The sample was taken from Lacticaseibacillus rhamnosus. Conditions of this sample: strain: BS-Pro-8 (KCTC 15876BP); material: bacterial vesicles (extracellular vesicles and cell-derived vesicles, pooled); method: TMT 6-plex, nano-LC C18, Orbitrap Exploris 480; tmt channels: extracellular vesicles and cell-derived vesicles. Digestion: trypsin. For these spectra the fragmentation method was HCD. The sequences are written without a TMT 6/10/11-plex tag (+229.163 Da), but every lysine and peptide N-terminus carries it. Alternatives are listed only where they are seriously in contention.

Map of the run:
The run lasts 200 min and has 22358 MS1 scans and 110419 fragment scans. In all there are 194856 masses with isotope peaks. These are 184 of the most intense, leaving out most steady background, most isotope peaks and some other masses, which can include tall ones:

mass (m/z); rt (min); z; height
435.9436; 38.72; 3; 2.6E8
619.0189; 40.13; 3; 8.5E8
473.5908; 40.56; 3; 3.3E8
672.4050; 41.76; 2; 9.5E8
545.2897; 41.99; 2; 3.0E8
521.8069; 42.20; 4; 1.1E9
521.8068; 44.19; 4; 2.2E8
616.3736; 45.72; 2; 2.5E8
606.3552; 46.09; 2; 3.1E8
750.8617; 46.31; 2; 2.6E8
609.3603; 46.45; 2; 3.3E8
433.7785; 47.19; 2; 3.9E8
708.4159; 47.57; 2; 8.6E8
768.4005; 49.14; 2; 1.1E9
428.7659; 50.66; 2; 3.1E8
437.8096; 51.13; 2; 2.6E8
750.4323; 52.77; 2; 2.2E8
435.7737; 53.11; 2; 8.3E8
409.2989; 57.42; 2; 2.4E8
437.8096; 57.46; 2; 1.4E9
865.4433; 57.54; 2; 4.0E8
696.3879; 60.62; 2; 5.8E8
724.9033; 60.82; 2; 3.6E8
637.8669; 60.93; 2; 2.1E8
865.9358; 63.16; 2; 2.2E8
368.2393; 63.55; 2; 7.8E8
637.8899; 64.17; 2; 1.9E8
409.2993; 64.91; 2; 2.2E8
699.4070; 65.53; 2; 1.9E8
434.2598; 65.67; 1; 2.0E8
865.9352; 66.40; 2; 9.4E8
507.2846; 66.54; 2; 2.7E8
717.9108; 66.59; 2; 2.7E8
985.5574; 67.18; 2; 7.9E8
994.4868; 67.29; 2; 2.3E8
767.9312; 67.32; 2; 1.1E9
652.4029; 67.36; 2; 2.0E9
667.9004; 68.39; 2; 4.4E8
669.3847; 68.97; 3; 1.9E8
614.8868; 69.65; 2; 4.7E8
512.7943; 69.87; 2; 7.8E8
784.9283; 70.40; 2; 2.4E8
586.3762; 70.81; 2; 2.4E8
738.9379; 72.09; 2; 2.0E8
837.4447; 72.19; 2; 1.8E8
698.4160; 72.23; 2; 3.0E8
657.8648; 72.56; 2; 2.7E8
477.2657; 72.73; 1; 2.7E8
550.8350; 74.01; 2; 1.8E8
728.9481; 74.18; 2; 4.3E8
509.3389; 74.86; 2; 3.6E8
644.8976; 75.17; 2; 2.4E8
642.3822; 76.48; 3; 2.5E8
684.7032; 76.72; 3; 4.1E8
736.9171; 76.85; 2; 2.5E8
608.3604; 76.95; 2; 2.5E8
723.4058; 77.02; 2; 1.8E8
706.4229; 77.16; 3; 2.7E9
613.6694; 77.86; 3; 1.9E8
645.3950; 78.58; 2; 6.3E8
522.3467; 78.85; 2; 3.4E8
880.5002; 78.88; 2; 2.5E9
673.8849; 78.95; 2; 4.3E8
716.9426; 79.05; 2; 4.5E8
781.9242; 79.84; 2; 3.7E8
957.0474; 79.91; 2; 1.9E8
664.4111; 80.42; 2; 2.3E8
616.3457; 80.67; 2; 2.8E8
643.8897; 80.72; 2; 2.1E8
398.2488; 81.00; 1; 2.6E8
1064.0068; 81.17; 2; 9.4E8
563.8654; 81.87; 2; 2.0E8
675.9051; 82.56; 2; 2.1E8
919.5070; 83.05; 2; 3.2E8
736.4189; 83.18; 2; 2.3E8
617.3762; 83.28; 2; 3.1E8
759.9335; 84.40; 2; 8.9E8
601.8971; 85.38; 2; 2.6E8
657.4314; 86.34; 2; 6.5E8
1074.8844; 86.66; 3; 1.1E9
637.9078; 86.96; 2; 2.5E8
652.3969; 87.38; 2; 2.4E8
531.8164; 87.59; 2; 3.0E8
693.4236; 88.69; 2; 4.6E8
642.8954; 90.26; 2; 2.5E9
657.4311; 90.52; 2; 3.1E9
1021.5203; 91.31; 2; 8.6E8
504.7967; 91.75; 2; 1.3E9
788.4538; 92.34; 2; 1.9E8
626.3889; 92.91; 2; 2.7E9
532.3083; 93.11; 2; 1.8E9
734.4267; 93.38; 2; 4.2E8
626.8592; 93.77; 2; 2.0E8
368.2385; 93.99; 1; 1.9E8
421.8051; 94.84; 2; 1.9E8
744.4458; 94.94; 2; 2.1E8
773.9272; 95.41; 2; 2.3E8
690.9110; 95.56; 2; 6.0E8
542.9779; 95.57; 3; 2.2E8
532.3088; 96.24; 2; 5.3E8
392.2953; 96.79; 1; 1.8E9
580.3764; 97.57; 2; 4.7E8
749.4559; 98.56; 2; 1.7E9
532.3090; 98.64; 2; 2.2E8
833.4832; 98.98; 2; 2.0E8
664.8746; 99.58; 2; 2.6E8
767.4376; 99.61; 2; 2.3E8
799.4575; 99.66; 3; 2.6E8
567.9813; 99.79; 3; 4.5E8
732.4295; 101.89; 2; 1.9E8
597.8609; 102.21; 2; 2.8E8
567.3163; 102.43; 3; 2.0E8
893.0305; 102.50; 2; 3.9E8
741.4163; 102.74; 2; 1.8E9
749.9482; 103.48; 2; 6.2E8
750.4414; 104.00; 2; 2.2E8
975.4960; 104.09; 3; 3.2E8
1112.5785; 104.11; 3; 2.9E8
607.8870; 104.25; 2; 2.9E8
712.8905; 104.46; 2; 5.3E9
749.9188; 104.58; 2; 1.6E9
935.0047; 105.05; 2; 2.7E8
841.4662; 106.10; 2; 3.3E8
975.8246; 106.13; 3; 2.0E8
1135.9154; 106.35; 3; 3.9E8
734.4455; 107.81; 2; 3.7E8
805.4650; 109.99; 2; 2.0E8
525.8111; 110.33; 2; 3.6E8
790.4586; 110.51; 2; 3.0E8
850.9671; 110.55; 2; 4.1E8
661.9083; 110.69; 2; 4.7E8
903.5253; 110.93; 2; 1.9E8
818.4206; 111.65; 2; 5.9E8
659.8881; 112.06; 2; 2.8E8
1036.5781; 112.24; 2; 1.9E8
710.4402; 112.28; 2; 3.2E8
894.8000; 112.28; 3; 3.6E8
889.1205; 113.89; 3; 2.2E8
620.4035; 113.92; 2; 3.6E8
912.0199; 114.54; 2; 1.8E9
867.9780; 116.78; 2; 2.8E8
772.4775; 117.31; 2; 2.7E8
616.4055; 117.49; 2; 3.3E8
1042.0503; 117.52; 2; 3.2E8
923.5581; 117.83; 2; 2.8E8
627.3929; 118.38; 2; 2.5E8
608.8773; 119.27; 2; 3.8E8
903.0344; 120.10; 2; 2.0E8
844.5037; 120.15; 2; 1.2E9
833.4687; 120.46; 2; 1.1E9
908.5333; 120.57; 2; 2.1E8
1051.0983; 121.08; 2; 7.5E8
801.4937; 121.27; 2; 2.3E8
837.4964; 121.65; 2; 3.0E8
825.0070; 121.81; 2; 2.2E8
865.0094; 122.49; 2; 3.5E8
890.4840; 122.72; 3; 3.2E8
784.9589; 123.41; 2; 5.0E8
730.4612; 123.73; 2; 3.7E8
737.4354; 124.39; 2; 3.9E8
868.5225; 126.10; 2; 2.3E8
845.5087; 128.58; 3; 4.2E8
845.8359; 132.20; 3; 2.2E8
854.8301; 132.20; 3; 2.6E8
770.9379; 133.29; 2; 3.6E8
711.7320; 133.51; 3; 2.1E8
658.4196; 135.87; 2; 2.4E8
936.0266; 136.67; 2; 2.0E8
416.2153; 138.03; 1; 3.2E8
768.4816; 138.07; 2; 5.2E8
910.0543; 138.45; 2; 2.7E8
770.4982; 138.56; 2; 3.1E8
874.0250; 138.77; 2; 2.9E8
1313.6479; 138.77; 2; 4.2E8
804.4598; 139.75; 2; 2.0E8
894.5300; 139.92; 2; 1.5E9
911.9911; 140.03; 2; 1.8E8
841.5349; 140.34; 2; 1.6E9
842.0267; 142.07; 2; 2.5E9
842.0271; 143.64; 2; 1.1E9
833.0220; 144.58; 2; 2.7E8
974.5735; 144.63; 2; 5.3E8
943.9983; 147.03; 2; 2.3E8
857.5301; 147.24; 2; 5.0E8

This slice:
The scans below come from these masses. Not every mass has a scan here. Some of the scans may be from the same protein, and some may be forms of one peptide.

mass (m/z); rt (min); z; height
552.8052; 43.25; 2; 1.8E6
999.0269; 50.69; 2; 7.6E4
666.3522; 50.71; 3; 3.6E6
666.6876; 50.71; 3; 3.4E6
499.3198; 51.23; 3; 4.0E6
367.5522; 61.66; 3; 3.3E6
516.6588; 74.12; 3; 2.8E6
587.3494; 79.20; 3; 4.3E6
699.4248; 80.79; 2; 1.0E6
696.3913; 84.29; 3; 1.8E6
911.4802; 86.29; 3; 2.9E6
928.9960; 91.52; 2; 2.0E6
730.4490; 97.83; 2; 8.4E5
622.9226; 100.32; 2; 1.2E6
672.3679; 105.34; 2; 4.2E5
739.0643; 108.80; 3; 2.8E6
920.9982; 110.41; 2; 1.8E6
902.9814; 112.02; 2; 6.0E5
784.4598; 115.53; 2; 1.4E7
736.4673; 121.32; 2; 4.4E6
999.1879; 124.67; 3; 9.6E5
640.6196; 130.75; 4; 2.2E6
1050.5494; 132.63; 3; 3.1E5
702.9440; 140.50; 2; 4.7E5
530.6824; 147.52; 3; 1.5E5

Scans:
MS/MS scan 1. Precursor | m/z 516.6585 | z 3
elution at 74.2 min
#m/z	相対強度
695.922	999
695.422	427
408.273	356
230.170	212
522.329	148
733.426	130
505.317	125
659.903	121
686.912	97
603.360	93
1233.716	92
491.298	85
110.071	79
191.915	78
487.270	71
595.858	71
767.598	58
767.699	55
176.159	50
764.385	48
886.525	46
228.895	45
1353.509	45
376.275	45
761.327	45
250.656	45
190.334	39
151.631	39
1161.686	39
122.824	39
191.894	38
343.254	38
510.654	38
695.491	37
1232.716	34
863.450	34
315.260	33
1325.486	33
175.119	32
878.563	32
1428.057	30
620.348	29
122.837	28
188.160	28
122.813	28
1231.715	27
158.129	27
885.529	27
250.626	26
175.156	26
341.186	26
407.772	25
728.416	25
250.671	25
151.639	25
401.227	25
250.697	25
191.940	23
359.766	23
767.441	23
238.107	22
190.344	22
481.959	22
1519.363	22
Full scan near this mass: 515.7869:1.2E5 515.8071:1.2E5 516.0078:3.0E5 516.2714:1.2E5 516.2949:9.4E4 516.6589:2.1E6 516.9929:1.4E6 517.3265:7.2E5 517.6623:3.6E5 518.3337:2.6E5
Annotation: 230.17 [tag ion], 315.26 [a1], 343.25 [b1], 376.28 [y1], 408.27 [b3²⁺], 505.32 [y2], 510.65 [p-H2O³⁺], 522.33 [b5²⁺], 603.36 [y6²⁺], 620.35 [y3], 733.43 [y4]
Assignment: IKDLDEK [99%]

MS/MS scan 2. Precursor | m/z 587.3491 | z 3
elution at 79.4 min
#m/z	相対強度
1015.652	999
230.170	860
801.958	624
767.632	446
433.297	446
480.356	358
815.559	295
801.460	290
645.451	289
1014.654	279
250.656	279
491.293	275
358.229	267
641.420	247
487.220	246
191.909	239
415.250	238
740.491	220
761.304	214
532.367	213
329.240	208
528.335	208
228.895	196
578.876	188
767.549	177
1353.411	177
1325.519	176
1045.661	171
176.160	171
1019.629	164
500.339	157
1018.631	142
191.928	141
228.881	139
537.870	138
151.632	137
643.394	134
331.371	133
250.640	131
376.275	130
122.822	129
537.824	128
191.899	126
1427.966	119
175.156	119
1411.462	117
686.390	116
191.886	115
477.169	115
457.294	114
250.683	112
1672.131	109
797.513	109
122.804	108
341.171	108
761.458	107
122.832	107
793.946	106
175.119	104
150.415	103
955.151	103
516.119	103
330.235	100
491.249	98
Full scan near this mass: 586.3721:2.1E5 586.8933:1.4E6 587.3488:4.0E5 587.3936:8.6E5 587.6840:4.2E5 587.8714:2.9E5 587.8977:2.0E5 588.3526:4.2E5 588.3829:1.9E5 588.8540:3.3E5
Annotation: 175.12 [y1], 230.17 [tag ion], 329.24 [b1], 537.82 [y7²⁺], 578.88 [b6²⁺], 643.39 [b7²⁺], 686.39 [b4]
Assignment: VLEDKIETAQR [50%]; or something unlisted [50%]
Likely co-fragmented peptide: QGILVGK, 2+, precursor 586.89. Ions: 376.28 [y1], 415.25 [b2], 433.30 [y2], 528.34 [b3], 532.37 [y3], 641.42 [b4], 645.45 [y4], 740.49 [b5], 797.51 [b6], 815.56 [y6]

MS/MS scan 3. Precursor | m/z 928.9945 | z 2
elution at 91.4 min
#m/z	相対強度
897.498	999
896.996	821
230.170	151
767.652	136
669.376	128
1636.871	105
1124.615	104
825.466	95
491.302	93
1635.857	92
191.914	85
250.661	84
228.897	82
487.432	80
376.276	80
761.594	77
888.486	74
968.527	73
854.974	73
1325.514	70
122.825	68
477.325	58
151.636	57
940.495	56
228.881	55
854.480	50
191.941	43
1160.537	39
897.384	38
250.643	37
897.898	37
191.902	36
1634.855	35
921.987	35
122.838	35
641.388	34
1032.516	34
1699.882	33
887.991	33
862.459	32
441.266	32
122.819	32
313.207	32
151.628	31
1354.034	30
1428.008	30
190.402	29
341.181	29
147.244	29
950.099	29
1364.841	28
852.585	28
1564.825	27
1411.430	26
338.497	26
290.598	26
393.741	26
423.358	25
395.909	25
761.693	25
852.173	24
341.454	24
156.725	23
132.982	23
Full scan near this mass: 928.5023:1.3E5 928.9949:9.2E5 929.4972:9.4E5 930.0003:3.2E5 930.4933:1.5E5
Annotation: 230.17 [tag ion], 376.28 [y1], 441.27 [b2-CH4SO], 477.33 [y2], 669.38 [b4-CH4SO], 825.47 [y5], 897.00 [p-CH4SO²⁺], 897.50 [p-CH4SO²⁺ iso1], 940.50 [y6], 968.53 [b7-CH4SO], 1032.52 [b7], 1124.62 [y8]
Assignment: M(ox)QLDAIDANYTK [90%]

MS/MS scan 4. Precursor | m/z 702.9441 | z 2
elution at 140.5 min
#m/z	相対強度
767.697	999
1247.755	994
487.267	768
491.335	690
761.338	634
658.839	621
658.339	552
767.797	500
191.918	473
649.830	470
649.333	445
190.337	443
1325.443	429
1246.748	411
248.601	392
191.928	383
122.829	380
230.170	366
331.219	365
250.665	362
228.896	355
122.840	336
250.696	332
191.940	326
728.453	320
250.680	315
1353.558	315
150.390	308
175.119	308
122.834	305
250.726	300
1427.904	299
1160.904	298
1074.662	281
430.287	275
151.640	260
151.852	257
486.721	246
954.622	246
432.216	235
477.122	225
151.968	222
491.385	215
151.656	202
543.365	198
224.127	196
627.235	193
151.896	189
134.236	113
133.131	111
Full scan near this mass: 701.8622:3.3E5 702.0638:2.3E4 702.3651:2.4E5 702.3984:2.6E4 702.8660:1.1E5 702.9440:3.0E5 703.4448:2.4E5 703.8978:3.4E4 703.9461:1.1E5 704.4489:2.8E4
Annotation: 175.12 [y1], 230.17 [tag ion], 331.22 [b1], 430.29 [b2], 728.45 [b5], 954.62 [b7], 1074.66 [y9]
Assignment: TVLANLLIYR [90%]

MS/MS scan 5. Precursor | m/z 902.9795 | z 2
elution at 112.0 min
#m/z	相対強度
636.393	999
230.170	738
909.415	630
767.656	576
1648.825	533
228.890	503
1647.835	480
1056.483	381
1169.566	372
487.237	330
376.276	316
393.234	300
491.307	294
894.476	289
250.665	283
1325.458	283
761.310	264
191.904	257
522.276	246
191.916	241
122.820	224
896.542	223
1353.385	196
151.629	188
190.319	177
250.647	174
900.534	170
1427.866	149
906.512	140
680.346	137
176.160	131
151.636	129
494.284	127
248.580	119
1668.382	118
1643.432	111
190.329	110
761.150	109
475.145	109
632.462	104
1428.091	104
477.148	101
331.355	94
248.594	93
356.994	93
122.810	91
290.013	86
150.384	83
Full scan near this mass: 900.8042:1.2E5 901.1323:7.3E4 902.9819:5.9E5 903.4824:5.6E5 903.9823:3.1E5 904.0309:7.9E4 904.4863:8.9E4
Annotation: 230.17 [tag ion], 376.28 [y1], 393.23 [b1], 494.28 [a2], 522.28 [b2], 636.39 [y3], 680.35 [b4], 896.54 [y5], 909.42 [b6], 1056.48 [b7], 1169.57 [b8]
Assignment: YETGNDFLPYK [99%]

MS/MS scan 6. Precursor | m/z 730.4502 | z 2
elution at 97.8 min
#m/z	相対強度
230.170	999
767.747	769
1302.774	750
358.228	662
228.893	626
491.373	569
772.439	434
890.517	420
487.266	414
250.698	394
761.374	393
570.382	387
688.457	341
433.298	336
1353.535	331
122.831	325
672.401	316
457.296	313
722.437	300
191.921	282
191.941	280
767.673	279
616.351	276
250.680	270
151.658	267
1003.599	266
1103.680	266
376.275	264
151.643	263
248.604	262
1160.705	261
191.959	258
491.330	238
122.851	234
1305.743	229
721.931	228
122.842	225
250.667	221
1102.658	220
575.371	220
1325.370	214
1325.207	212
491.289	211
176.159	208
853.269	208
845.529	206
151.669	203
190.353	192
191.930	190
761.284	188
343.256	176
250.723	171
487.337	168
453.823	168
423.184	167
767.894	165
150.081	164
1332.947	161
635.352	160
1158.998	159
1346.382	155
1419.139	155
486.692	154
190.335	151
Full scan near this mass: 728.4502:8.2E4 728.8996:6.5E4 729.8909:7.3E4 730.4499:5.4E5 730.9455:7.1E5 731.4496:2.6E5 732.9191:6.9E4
Annotation: 230.17 [tag ion], 358.23 [b1], 376.28 [y1], 433.30 [y2], 457.30 [b2], 570.38 [b3], 575.37 [y4], 688.46 [y5], 721.93 [p-NH3²⁺], 722.44 [p-NH3²⁺ iso1], 772.44 [b5], 890.52 [y7], 1003.60 [y8], 1102.66 [y9]
Assignment: QVISDLAAGK [99%]

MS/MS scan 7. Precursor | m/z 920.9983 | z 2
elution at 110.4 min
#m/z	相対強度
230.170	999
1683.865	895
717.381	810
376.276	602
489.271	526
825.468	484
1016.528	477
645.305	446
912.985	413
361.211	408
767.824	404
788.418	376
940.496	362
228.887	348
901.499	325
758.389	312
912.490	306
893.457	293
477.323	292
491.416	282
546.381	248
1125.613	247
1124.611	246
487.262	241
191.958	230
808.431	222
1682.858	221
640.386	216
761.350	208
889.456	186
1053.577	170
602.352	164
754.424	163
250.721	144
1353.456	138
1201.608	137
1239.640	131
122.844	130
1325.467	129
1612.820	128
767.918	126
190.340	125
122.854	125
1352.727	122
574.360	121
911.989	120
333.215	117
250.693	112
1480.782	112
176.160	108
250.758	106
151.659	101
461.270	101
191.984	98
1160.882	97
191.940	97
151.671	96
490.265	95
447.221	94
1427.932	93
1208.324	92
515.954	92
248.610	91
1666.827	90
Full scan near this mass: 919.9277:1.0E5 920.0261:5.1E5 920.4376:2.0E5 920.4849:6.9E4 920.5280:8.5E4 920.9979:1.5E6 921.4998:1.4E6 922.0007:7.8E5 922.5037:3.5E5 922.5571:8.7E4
Compared with scan 3, this peptide measures about 15.99 Da lighter. Recurring here: that scan's y1, y2, y5, y6 and y8. Moved by the same mass: scan 3's b7 to 1016.53.
Annotation: 230.17 [tag ion], 333.22 [a1], 361.21 [b1], 376.28 [y1], 461.27 [a2], 477.32 [y2], 489.27 [b2], 574.36 [a3], 602.35 [b3], 640.39 [y3], 717.38 [b4], 754.42 [y4], 788.42 [b5], 825.47 [y5], 901.50 [b6], 911.99 [p-H2O²⁺], 912.49 [p-NH3²⁺], 912.99 [p-NH3²⁺ iso1], 940.50 [y6], 1016.53 [b7], 1053.58 [y7], 1124.61 [y8], 1125.61 [y8 iso1], 1201.61 [b9], 1239.64 [y9], 1352.73 [y10], 1480.78 [y11]
Assignment: MQLDAIDANYTK [99%]

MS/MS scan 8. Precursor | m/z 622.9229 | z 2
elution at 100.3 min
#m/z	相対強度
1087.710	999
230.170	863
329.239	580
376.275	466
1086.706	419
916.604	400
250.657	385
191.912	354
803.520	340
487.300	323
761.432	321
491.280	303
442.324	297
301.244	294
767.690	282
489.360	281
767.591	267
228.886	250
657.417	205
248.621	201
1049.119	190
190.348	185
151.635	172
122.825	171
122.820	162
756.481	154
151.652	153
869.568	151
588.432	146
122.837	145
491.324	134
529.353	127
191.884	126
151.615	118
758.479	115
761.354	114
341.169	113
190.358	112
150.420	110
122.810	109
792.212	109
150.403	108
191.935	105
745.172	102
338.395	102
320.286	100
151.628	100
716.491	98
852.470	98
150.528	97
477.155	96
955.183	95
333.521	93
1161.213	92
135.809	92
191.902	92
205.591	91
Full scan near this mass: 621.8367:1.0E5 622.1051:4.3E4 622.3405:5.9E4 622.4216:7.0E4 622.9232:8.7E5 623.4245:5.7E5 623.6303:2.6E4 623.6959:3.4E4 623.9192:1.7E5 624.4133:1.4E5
Annotation: 230.17 [tag ion], 301.24 [a1], 329.24 [b1], 376.28 [y1], 442.32 [b2], 489.36 [y2], 529.35 [b3], 588.43 [y3], 657.42 [b4], 716.49 [y4], 756.48 [b5], 803.52 [y5], 869.57 [b6], 916.60 [y6]
Assignment: VISQVLK [99%]

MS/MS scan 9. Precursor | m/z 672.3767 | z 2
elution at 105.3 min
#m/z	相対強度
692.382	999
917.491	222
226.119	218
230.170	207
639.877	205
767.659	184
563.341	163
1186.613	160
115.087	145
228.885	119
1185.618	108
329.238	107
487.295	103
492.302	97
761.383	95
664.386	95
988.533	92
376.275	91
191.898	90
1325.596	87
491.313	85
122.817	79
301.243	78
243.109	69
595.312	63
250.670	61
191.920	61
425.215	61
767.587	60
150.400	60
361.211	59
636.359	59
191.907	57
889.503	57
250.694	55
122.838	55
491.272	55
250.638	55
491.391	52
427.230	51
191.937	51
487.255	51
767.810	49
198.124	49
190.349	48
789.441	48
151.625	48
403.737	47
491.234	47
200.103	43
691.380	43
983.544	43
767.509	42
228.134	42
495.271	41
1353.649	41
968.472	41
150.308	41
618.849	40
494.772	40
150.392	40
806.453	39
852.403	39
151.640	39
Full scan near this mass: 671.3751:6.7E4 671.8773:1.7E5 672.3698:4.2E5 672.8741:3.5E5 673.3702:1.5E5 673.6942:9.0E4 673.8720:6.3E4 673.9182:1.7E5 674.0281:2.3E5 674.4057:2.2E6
Annotation: 230.17 [tag ion], 361.21 [b1], 376.28 [y1], 595.31 [b3], 636.36 [y3], 968.47 [b6], 983.54 [y6]
Assignment: MYAIMEK [30%]; or something unlisted [70%]

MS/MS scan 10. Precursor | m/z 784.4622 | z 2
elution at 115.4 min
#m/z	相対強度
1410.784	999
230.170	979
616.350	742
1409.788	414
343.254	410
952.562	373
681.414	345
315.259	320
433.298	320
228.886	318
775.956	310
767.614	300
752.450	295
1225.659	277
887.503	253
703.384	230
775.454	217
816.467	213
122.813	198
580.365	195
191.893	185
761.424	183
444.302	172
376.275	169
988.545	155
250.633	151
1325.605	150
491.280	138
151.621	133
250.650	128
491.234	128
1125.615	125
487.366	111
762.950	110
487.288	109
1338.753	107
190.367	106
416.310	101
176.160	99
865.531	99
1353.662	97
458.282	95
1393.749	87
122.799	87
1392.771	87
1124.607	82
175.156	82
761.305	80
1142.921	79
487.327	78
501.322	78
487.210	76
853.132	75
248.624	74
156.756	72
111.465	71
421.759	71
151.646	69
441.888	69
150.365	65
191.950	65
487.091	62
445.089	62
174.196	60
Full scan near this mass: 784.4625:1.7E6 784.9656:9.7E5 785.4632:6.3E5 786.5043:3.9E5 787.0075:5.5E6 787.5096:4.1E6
Annotation: 230.17 [tag ion], 315.26 [a1], 343.25 [b1], 376.28 [y1], 416.31 [a2], 433.30 [y2], 444.30 [b2], 501.32 [b3], 580.37 [y3], 616.35 [b4], 681.41 [y4], 703.38 [b5], 752.45 [y5], 775.45 [p-H2O²⁺], 775.96 [p-H2O²⁺ iso1], 816.47 [b6], 865.53 [y6], 887.50 [b7], 952.56 [y7], 988.55 [b8], 1124.61 [y9], 1225.66 [y10]
Assignment: LTGDSLATFGK [99%]

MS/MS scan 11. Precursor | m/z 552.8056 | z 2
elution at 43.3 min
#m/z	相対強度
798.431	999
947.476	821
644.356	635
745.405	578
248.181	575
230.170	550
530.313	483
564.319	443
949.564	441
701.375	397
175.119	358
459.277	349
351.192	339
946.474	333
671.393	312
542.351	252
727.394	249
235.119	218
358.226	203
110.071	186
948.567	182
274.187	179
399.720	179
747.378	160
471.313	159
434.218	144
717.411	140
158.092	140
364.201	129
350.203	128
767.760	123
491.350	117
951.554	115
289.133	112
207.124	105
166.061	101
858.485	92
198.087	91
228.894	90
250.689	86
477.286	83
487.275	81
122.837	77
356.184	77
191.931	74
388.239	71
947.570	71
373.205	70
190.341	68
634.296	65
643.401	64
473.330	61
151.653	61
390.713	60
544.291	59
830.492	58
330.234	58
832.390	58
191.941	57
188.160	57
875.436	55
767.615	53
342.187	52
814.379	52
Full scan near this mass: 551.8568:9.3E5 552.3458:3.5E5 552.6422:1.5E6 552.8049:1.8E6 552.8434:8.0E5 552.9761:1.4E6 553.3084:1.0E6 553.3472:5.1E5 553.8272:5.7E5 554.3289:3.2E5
Annotation: 158.09 [y1-NH3], 175.12 [y1], 230.17 [tag ion], 289.13 [y2-NH3], 330.23 [a1], 358.23 [b1], 434.22 [y3], 471.31 [b2], 542.35 [b3], 544.29 [p-NH3²⁺], 634.30 [y5], 643.40 [a4], 671.39 [b4], 747.38 [y6]
Assignment: QLAEQMR [98%]

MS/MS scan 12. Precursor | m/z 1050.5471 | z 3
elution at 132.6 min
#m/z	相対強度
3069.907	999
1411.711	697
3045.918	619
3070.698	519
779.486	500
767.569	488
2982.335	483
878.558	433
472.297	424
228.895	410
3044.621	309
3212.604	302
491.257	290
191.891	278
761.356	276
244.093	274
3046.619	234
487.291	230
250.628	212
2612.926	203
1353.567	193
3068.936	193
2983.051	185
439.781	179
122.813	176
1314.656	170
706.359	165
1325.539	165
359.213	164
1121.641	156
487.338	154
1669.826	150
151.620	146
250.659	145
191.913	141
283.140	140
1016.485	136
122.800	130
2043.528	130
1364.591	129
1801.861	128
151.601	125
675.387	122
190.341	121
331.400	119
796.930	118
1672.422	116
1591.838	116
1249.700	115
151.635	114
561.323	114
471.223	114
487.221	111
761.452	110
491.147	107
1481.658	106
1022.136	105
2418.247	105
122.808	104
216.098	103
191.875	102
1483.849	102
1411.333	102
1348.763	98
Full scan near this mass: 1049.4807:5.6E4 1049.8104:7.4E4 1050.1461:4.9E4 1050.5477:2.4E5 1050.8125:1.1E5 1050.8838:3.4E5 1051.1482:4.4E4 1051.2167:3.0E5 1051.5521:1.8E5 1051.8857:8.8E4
Annotation: 283.14 [int. PGQ], 359.21 [b1], 471.22 [int. VNEQ], 472.30 [b2], 706.36 [y12²⁺], 779.49 [b5], 878.56 [b6], 1016.49 [y8], 1121.64 [b8], 1249.70 [b9], 1314.66 [y11], 1348.76 [b10], 1411.71 [y12], 1801.86 [y15]
Assignment: ELPPLVNEQVNEFPGQINEIQHGYR [90%]

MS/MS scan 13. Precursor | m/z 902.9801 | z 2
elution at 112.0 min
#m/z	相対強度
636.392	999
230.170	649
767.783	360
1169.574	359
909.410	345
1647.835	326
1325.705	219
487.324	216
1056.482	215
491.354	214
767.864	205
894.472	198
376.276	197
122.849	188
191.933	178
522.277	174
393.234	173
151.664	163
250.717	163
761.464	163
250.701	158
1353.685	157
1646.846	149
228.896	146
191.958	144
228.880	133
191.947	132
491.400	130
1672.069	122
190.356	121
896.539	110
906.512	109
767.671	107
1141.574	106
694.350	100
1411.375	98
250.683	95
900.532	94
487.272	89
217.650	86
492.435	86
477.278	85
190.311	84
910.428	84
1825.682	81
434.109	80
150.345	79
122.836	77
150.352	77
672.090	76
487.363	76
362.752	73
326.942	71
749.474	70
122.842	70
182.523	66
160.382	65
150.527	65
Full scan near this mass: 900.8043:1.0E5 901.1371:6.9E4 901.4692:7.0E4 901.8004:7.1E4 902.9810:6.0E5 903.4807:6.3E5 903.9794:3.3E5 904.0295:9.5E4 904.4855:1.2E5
Same precursor as scan 5 and at about the same time. The peaks in common include scan 5's b1, b2, b6, b7, b8, y1, y3 and y5.
Annotation: 230.17 [tag ion], 376.28 [y1], 393.23 [b1], 522.28 [b2], 636.39 [y3], 749.47 [y4], 894.47 [p-NH3²⁺], 896.54 [y5], 909.41 [b6], 1056.48 [b7], 1141.57 [a8], 1169.57 [b8]
Assignment: YETGNDFLPYK [99%]

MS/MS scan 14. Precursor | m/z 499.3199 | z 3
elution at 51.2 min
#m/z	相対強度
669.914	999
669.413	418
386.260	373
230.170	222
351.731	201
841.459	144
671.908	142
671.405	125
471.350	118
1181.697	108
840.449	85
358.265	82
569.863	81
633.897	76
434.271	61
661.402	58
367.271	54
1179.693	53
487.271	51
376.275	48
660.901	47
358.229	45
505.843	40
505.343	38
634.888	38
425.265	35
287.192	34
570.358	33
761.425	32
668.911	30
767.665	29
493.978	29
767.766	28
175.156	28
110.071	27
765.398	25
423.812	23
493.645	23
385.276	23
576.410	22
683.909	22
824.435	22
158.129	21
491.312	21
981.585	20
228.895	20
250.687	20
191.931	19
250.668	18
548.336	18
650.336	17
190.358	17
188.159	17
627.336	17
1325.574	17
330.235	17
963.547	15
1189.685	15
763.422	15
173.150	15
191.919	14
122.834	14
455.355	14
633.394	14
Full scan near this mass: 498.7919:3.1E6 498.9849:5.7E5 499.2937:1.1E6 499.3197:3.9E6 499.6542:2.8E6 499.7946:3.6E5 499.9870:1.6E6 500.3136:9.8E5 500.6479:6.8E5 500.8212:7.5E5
Annotation: 230.17 [tag ion], 358.27 [y1-H2O], 376.28 [y1], 423.81 [y3²⁺], 471.35 [y2-H2O], 487.27 [b3], 493.65 [p-NH3³⁺], 493.98 [p-NH3³⁺ iso1], 505.34 [y4²⁺], 505.84 [y4²⁺ iso1], 650.34 [b4]
Assignment: DAAYKLK [30%]; or something unlisted [70%]

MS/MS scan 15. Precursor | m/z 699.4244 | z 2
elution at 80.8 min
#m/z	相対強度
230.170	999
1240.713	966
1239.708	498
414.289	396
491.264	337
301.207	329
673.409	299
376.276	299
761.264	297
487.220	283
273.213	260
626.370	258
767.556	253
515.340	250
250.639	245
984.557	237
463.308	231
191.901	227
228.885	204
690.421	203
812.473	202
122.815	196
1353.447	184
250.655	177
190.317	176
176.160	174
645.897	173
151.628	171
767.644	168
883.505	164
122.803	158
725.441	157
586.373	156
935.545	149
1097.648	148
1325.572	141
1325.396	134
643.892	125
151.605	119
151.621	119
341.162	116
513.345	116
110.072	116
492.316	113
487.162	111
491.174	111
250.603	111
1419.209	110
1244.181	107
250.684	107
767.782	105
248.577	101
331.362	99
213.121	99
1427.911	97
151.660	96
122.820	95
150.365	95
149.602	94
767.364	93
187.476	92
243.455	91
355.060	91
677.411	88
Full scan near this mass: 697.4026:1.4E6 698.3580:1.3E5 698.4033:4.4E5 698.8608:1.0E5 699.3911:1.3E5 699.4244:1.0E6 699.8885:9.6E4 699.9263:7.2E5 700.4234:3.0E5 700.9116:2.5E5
Annotation: 230.17 [tag ion], 273.21 [a1], 301.21 [b1], 376.28 [y1], 414.29 [b2], 463.31 [y2], 515.34 [b3], 586.37 [b4], 626.37 [y3], 673.41 [b5], 690.42 [p-H2O²⁺], 725.44 [y4], 812.47 [y5], 883.51 [y6], 935.55 [b7], 984.56 [y7], 1097.65 [y8]
Assignment: ALTASVYSK [99%]

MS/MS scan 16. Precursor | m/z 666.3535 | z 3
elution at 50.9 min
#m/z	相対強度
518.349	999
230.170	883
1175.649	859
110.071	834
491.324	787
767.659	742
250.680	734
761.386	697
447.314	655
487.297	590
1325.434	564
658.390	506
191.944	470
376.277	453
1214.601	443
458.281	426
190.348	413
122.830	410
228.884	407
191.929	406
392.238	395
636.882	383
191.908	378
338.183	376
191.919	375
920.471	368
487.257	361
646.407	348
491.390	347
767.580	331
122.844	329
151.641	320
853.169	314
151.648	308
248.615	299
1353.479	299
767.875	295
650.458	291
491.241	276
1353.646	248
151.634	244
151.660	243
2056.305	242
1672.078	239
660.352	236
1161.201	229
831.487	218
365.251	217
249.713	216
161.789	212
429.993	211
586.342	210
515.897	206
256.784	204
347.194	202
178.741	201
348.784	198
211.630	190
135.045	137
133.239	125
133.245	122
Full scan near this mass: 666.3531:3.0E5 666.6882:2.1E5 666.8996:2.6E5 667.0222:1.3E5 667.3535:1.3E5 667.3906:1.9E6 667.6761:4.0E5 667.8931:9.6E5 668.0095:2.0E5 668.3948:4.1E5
Annotation: 110.07 [H immonium], 230.17 [tag ion], 376.28 [y1], 392.24 [y5²⁺], 447.31 [y2], 458.28 [b2], 518.35 [y3], 586.34 [b3], 646.41 [y4], 660.35 [p-H2O³⁺], 761.39 [y12-H2O²⁺], 1214.60 [b9]
Assignment: IDQINNDGDHQAAK [99%]

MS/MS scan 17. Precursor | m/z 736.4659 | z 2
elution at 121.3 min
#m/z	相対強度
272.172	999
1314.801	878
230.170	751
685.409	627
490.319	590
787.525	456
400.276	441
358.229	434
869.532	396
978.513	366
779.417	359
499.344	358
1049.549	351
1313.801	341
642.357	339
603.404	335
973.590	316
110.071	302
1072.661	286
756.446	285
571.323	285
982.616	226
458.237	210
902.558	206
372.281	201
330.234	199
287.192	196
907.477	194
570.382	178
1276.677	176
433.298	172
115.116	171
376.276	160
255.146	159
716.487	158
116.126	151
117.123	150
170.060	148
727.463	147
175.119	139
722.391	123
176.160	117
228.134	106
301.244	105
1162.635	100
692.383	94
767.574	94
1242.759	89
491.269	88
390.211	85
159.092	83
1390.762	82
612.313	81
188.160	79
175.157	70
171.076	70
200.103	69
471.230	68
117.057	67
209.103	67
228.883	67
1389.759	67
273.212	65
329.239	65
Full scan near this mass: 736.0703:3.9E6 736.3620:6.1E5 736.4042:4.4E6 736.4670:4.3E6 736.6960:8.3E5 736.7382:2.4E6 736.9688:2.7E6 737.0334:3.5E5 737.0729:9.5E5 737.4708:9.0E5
Annotation: 228.13 [int. IGG], 230.17 [tag ion], 287.19 [b1], 372.28 [a2], 376.28 [y1], 400.28 [b2], 433.30 [y2], 490.32 [y3], 499.34 [b3], 570.38 [b4], 603.40 [y4], 685.41 [b5], 716.49 [y5], 727.46 [p-H2O²⁺], 756.45 [b6], 787.53 [y6], 869.53 [b7], 902.56 [y7], 973.59 [y8], 982.62 [b8], 1072.66 [y9]
Assignment: GIVADALIGGK [99%]

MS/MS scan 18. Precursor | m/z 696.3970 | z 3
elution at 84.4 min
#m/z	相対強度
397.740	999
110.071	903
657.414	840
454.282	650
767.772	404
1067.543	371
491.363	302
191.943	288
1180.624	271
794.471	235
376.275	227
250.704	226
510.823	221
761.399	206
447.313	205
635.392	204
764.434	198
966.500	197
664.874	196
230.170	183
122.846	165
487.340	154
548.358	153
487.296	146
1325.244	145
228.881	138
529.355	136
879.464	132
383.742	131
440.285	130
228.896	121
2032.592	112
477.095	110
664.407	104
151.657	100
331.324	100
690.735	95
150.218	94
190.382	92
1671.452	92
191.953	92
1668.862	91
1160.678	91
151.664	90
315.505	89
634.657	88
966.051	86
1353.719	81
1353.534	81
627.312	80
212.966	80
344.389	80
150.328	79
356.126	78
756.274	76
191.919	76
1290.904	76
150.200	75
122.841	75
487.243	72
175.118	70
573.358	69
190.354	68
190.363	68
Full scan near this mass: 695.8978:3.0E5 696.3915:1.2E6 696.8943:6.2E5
Annotation: 110.07 [H immonium], 230.17 [tag ion], 376.28 [y1], 397.74 [b5²⁺], 447.31 [y2], 454.28 [b6²⁺], 510.82 [b7²⁺], 529.36 [b3], 548.36 [y3], 635.39 [y4], 657.41 [b4], 764.43 [y5], 794.47 [b5], 879.46 [y6], 966.50 [y7], 1067.54 [y8], 1180.62 [y9]
Assignment: VTVQHILTSDESTAK [99%]

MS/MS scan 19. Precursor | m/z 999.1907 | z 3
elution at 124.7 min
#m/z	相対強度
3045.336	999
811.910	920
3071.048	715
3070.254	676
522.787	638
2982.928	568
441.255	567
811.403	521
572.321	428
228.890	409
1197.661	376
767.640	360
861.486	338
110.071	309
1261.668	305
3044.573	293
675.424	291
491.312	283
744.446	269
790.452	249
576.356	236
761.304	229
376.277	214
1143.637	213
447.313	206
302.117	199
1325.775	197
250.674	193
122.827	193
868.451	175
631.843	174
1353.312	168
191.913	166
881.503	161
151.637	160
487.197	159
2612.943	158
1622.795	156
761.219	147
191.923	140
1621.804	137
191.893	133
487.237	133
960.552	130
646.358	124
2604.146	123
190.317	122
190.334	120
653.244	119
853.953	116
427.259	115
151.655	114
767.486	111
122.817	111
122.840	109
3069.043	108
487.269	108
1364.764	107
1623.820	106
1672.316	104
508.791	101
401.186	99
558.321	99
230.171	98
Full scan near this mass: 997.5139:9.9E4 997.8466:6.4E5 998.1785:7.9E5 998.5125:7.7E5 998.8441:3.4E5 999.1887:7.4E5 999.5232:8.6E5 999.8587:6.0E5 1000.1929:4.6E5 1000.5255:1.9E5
Annotation: 110.07 [H immonium], 230.17 [tag ion], 302.12 [int. PGM(ox)], 376.28 [y1], 401.19 [int. PGM(ox)V], 441.26 [b6²⁺], 447.31 [y2], 522.79 [b7²⁺], 572.32 [b8²⁺], 576.36 [y3], 675.42 [y4], 744.45 [b5], 790.45 [y5], 811.40 [b12²⁺], 811.91 [b12²⁺ iso1], 861.49 [y6], 881.50 [b6], 960.55 [y7], 1143.64 [b8], 1197.66 [y10-CH4SO], 1261.67 [y10], 1621.80 [b12], 1622.80 [b12 iso1]
Assignment: QLTTAHYVFTDDIPGM(ox)VADVEAK [98%]

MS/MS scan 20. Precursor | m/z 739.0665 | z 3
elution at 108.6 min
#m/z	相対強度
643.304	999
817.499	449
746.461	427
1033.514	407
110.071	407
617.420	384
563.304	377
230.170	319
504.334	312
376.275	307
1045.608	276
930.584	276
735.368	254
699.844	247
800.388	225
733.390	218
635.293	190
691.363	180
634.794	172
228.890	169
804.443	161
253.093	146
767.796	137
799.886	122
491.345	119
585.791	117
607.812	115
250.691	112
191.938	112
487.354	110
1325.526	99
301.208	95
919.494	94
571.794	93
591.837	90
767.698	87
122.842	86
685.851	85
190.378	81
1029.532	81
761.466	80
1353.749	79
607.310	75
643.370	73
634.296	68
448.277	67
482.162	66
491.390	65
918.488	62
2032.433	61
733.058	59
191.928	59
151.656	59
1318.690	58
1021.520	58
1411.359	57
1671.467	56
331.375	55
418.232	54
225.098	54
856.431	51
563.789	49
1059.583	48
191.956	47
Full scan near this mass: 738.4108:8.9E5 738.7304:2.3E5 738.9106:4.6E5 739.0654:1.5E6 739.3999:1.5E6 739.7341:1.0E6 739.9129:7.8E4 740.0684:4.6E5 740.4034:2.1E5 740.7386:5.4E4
Annotation: 110.07 [H immonium], 225.10 [int. DH-CO], 230.17 [tag ion], 253.09 [int. DH], 301.21 [b1], 376.28 [y1], 448.28 [b2], 482.16 [int. NDHD], 504.33 [y2], 563.30 [b3], 585.79 [b8²⁺], 591.84 [y8²⁺], 617.42 [y3], 634.30 [b9-H2O²⁺], 634.79 [b9-NH3²⁺], 635.29 [b9-NH3²⁺ iso1], 643.30 [b9²⁺], 691.36 [b4], 699.84 [b10²⁺], 733.06 [p-H2O³⁺], 733.39 [p-NH3³⁺], 735.37 [b11²⁺], 746.46 [y4], 799.89 [b12²⁺], 800.39 [b12²⁺ iso1], 804.44 [b5], 817.50 [y5], 856.43 [b13²⁺], 918.49 [b6], 930.58 [y6], 1033.51 [b7], 1045.61 [y7]
Assignment: AFDQLNDHDLAELQK [99%]

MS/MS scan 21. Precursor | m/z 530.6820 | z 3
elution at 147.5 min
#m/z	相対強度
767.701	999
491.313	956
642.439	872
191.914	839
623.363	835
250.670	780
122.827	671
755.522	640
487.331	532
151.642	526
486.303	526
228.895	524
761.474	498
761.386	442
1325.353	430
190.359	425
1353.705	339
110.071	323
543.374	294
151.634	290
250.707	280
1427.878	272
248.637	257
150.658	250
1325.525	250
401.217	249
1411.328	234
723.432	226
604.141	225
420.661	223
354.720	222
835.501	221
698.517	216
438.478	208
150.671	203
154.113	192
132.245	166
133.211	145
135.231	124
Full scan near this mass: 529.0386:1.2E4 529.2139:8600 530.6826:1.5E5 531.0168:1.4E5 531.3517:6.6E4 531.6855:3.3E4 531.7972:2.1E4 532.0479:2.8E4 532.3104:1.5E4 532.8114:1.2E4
Annotation: 110.07 [H immonium], 486.30 [y4], 543.37 [b3], 623.36 [y5], 642.44 [b4], 755.52 [b5]
Assignment: ILSVIIVHTLPR [85%]; or something unlisted [15%]

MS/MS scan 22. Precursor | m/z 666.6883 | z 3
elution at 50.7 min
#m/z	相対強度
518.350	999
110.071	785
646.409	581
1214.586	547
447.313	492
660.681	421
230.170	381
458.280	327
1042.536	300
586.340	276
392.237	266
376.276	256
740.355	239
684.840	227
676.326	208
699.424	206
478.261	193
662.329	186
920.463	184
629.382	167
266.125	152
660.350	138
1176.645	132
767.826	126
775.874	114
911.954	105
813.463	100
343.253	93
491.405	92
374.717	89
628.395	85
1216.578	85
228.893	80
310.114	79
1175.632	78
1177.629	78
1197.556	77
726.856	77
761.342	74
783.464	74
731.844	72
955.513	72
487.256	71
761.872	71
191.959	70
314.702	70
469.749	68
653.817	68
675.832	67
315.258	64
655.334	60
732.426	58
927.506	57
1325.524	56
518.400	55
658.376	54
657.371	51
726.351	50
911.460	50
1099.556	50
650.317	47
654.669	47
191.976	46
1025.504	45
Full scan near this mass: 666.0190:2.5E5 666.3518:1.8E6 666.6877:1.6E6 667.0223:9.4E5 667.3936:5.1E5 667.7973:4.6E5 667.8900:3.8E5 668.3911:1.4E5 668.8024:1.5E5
Annotation: 110.07 [H immonium], 230.17 [tag ion], 266.13 [int. HQ], 310.11 [int. GDH], 315.26 [a1], 343.25 [b1], 376.28 [y1], 392.24 [y5²⁺], 447.31 [y2], 458.28 [b2], 469.75 [y7-NH3²⁺], 478.26 [y7²⁺], 518.35 [y3], 586.34 [b3], 628.40 [y4-H2O], 629.38 [y4-NH3], 646.41 [y4], 660.35 [p-H2O³⁺], 660.68 [p-NH3³⁺], 676.33 [b10²⁺], 699.42 [b4], 731.84 [b11-NH3²⁺], 740.36 [b11²⁺], 761.87 [y12-NH3²⁺], 775.87 [b12²⁺], 783.46 [y5], 813.46 [b5], 927.51 [b6], 955.51 [y7], 1025.50 [b7-NH3], 1042.54 [b7], 1099.56 [b8], 1197.56 [b9-NH3], 1214.59 [b9]
Assignment: IDQINNDGDHQAAK at M+1 [99%]

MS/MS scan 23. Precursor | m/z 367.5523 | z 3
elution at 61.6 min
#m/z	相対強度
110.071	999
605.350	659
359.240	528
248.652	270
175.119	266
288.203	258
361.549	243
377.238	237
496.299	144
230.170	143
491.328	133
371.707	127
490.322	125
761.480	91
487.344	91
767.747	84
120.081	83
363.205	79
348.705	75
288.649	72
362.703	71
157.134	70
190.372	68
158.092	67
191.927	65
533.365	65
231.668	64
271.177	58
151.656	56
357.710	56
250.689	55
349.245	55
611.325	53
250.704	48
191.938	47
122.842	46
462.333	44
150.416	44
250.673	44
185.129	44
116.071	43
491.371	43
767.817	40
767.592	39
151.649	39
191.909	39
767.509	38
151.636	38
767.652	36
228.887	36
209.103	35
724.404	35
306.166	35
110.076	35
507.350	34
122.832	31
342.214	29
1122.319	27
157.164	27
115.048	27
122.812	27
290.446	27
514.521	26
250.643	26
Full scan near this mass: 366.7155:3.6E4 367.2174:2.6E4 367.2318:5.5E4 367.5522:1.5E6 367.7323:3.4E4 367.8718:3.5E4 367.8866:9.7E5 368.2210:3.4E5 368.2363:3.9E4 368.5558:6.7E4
Annotation: 110.07 [H immonium], 120.08 [F immonium], 157.13 [int. AL-CO], 158.09 [y1-NH3], 175.12 [y1], 185.13 [int. AL], 209.10 [int. HA], 230.17 [tag ion], 248.65 [y4²⁺], 271.18 [y2-NH3], 288.20 [y2], 306.17 [y5²⁺], 342.21 [y3-NH3], 349.25 [a1], 359.24 [y3], 361.55 [p-H2O³⁺], 371.71 [b4²⁺], 377.24 [b1], 490.32 [b2], 496.30 [y4], 605.35 [b3], 611.33 [y5], 724.40 [y6]
Assignment: FIDHALR [99%]

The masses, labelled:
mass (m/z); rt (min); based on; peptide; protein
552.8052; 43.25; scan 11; QLAEQMR; ezrA
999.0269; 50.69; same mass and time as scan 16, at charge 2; IDQINNDGDHQAAK; ezrA
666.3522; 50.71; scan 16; IDQINNDGDHQAAK; ezrA
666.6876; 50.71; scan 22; IDQINNDGDHQAAK at M+1; ezrA
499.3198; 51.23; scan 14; DAAYKLK (only a guess); prsA, if the peptide is right
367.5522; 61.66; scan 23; FIDHALR; ezrA
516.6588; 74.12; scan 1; IKDLDEK; ezrA
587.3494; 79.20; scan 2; VLEDKIETAQR (only a guess); ezrA, if the peptide is right
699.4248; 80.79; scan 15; ALTASVYSK; prsA
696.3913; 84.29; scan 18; VTVQHILTSDESTAK; prsA
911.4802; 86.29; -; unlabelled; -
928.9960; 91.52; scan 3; M(ox)QLDAIDANYTK; ezrA
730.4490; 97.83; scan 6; QVISDLAAGK; prsA
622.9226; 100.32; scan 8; VISQVLK; prsA
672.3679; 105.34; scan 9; MYAIMEK (only a guess); ezrA, if the peptide is right
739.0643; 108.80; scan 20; AFDQLNDHDLAELQK; ezrA
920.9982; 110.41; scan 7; MQLDAIDANYTK; ezrA
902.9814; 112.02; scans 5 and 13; YETGNDFLPYK; EpsG family protein (A0A0J6V1Z0)
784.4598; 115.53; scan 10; LTGDSLATFGK; ezrA
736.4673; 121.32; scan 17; GIVADALIGGK; EpsG family protein (A0A0J6V1Z0)
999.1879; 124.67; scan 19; QLTTAHYVFTDDIPGM(ox)VADVEAK; ezrA
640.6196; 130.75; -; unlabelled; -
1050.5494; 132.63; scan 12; ELPPLVNEQVNEFPGQINEIQHGYR; ezrA
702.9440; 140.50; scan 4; TVLANLLIYR; prsA
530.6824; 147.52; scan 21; ILSVIIVHTLPR; EpsG family protein (A0A0J6V1Z0)

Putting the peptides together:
- Scans 1, 3, 7, 10, 11, 12, 16, 19, 20, 22 and 23: 9 peptides of Septation ring formation regulator EzrA (ezrA, A0AAX0K4W2). These scans cover residues 29-35, 56-66, 70-84, 182-195, 200-206, 214-261, 315-321 and 352-363 of its 567 residues. Scans 2 and 9 may belong here too.
- Scans 4, 6, 8, 15 and 18: 5 peptides of Foldase protein PrsA (prsA, A0AAP8IYT2). These scans cover residues 59-68, 148-172, 250-258 and 269-275 of its 300 residues. Scan 14 may belong here too.
- Scans 5, 13, 17 and 21: 3 peptides of EpsG family protein (CYJ91_08890, A0A0J6V1Z0). These scans cover residues 42-52, 204-215 and 252-262 of its 349 residues.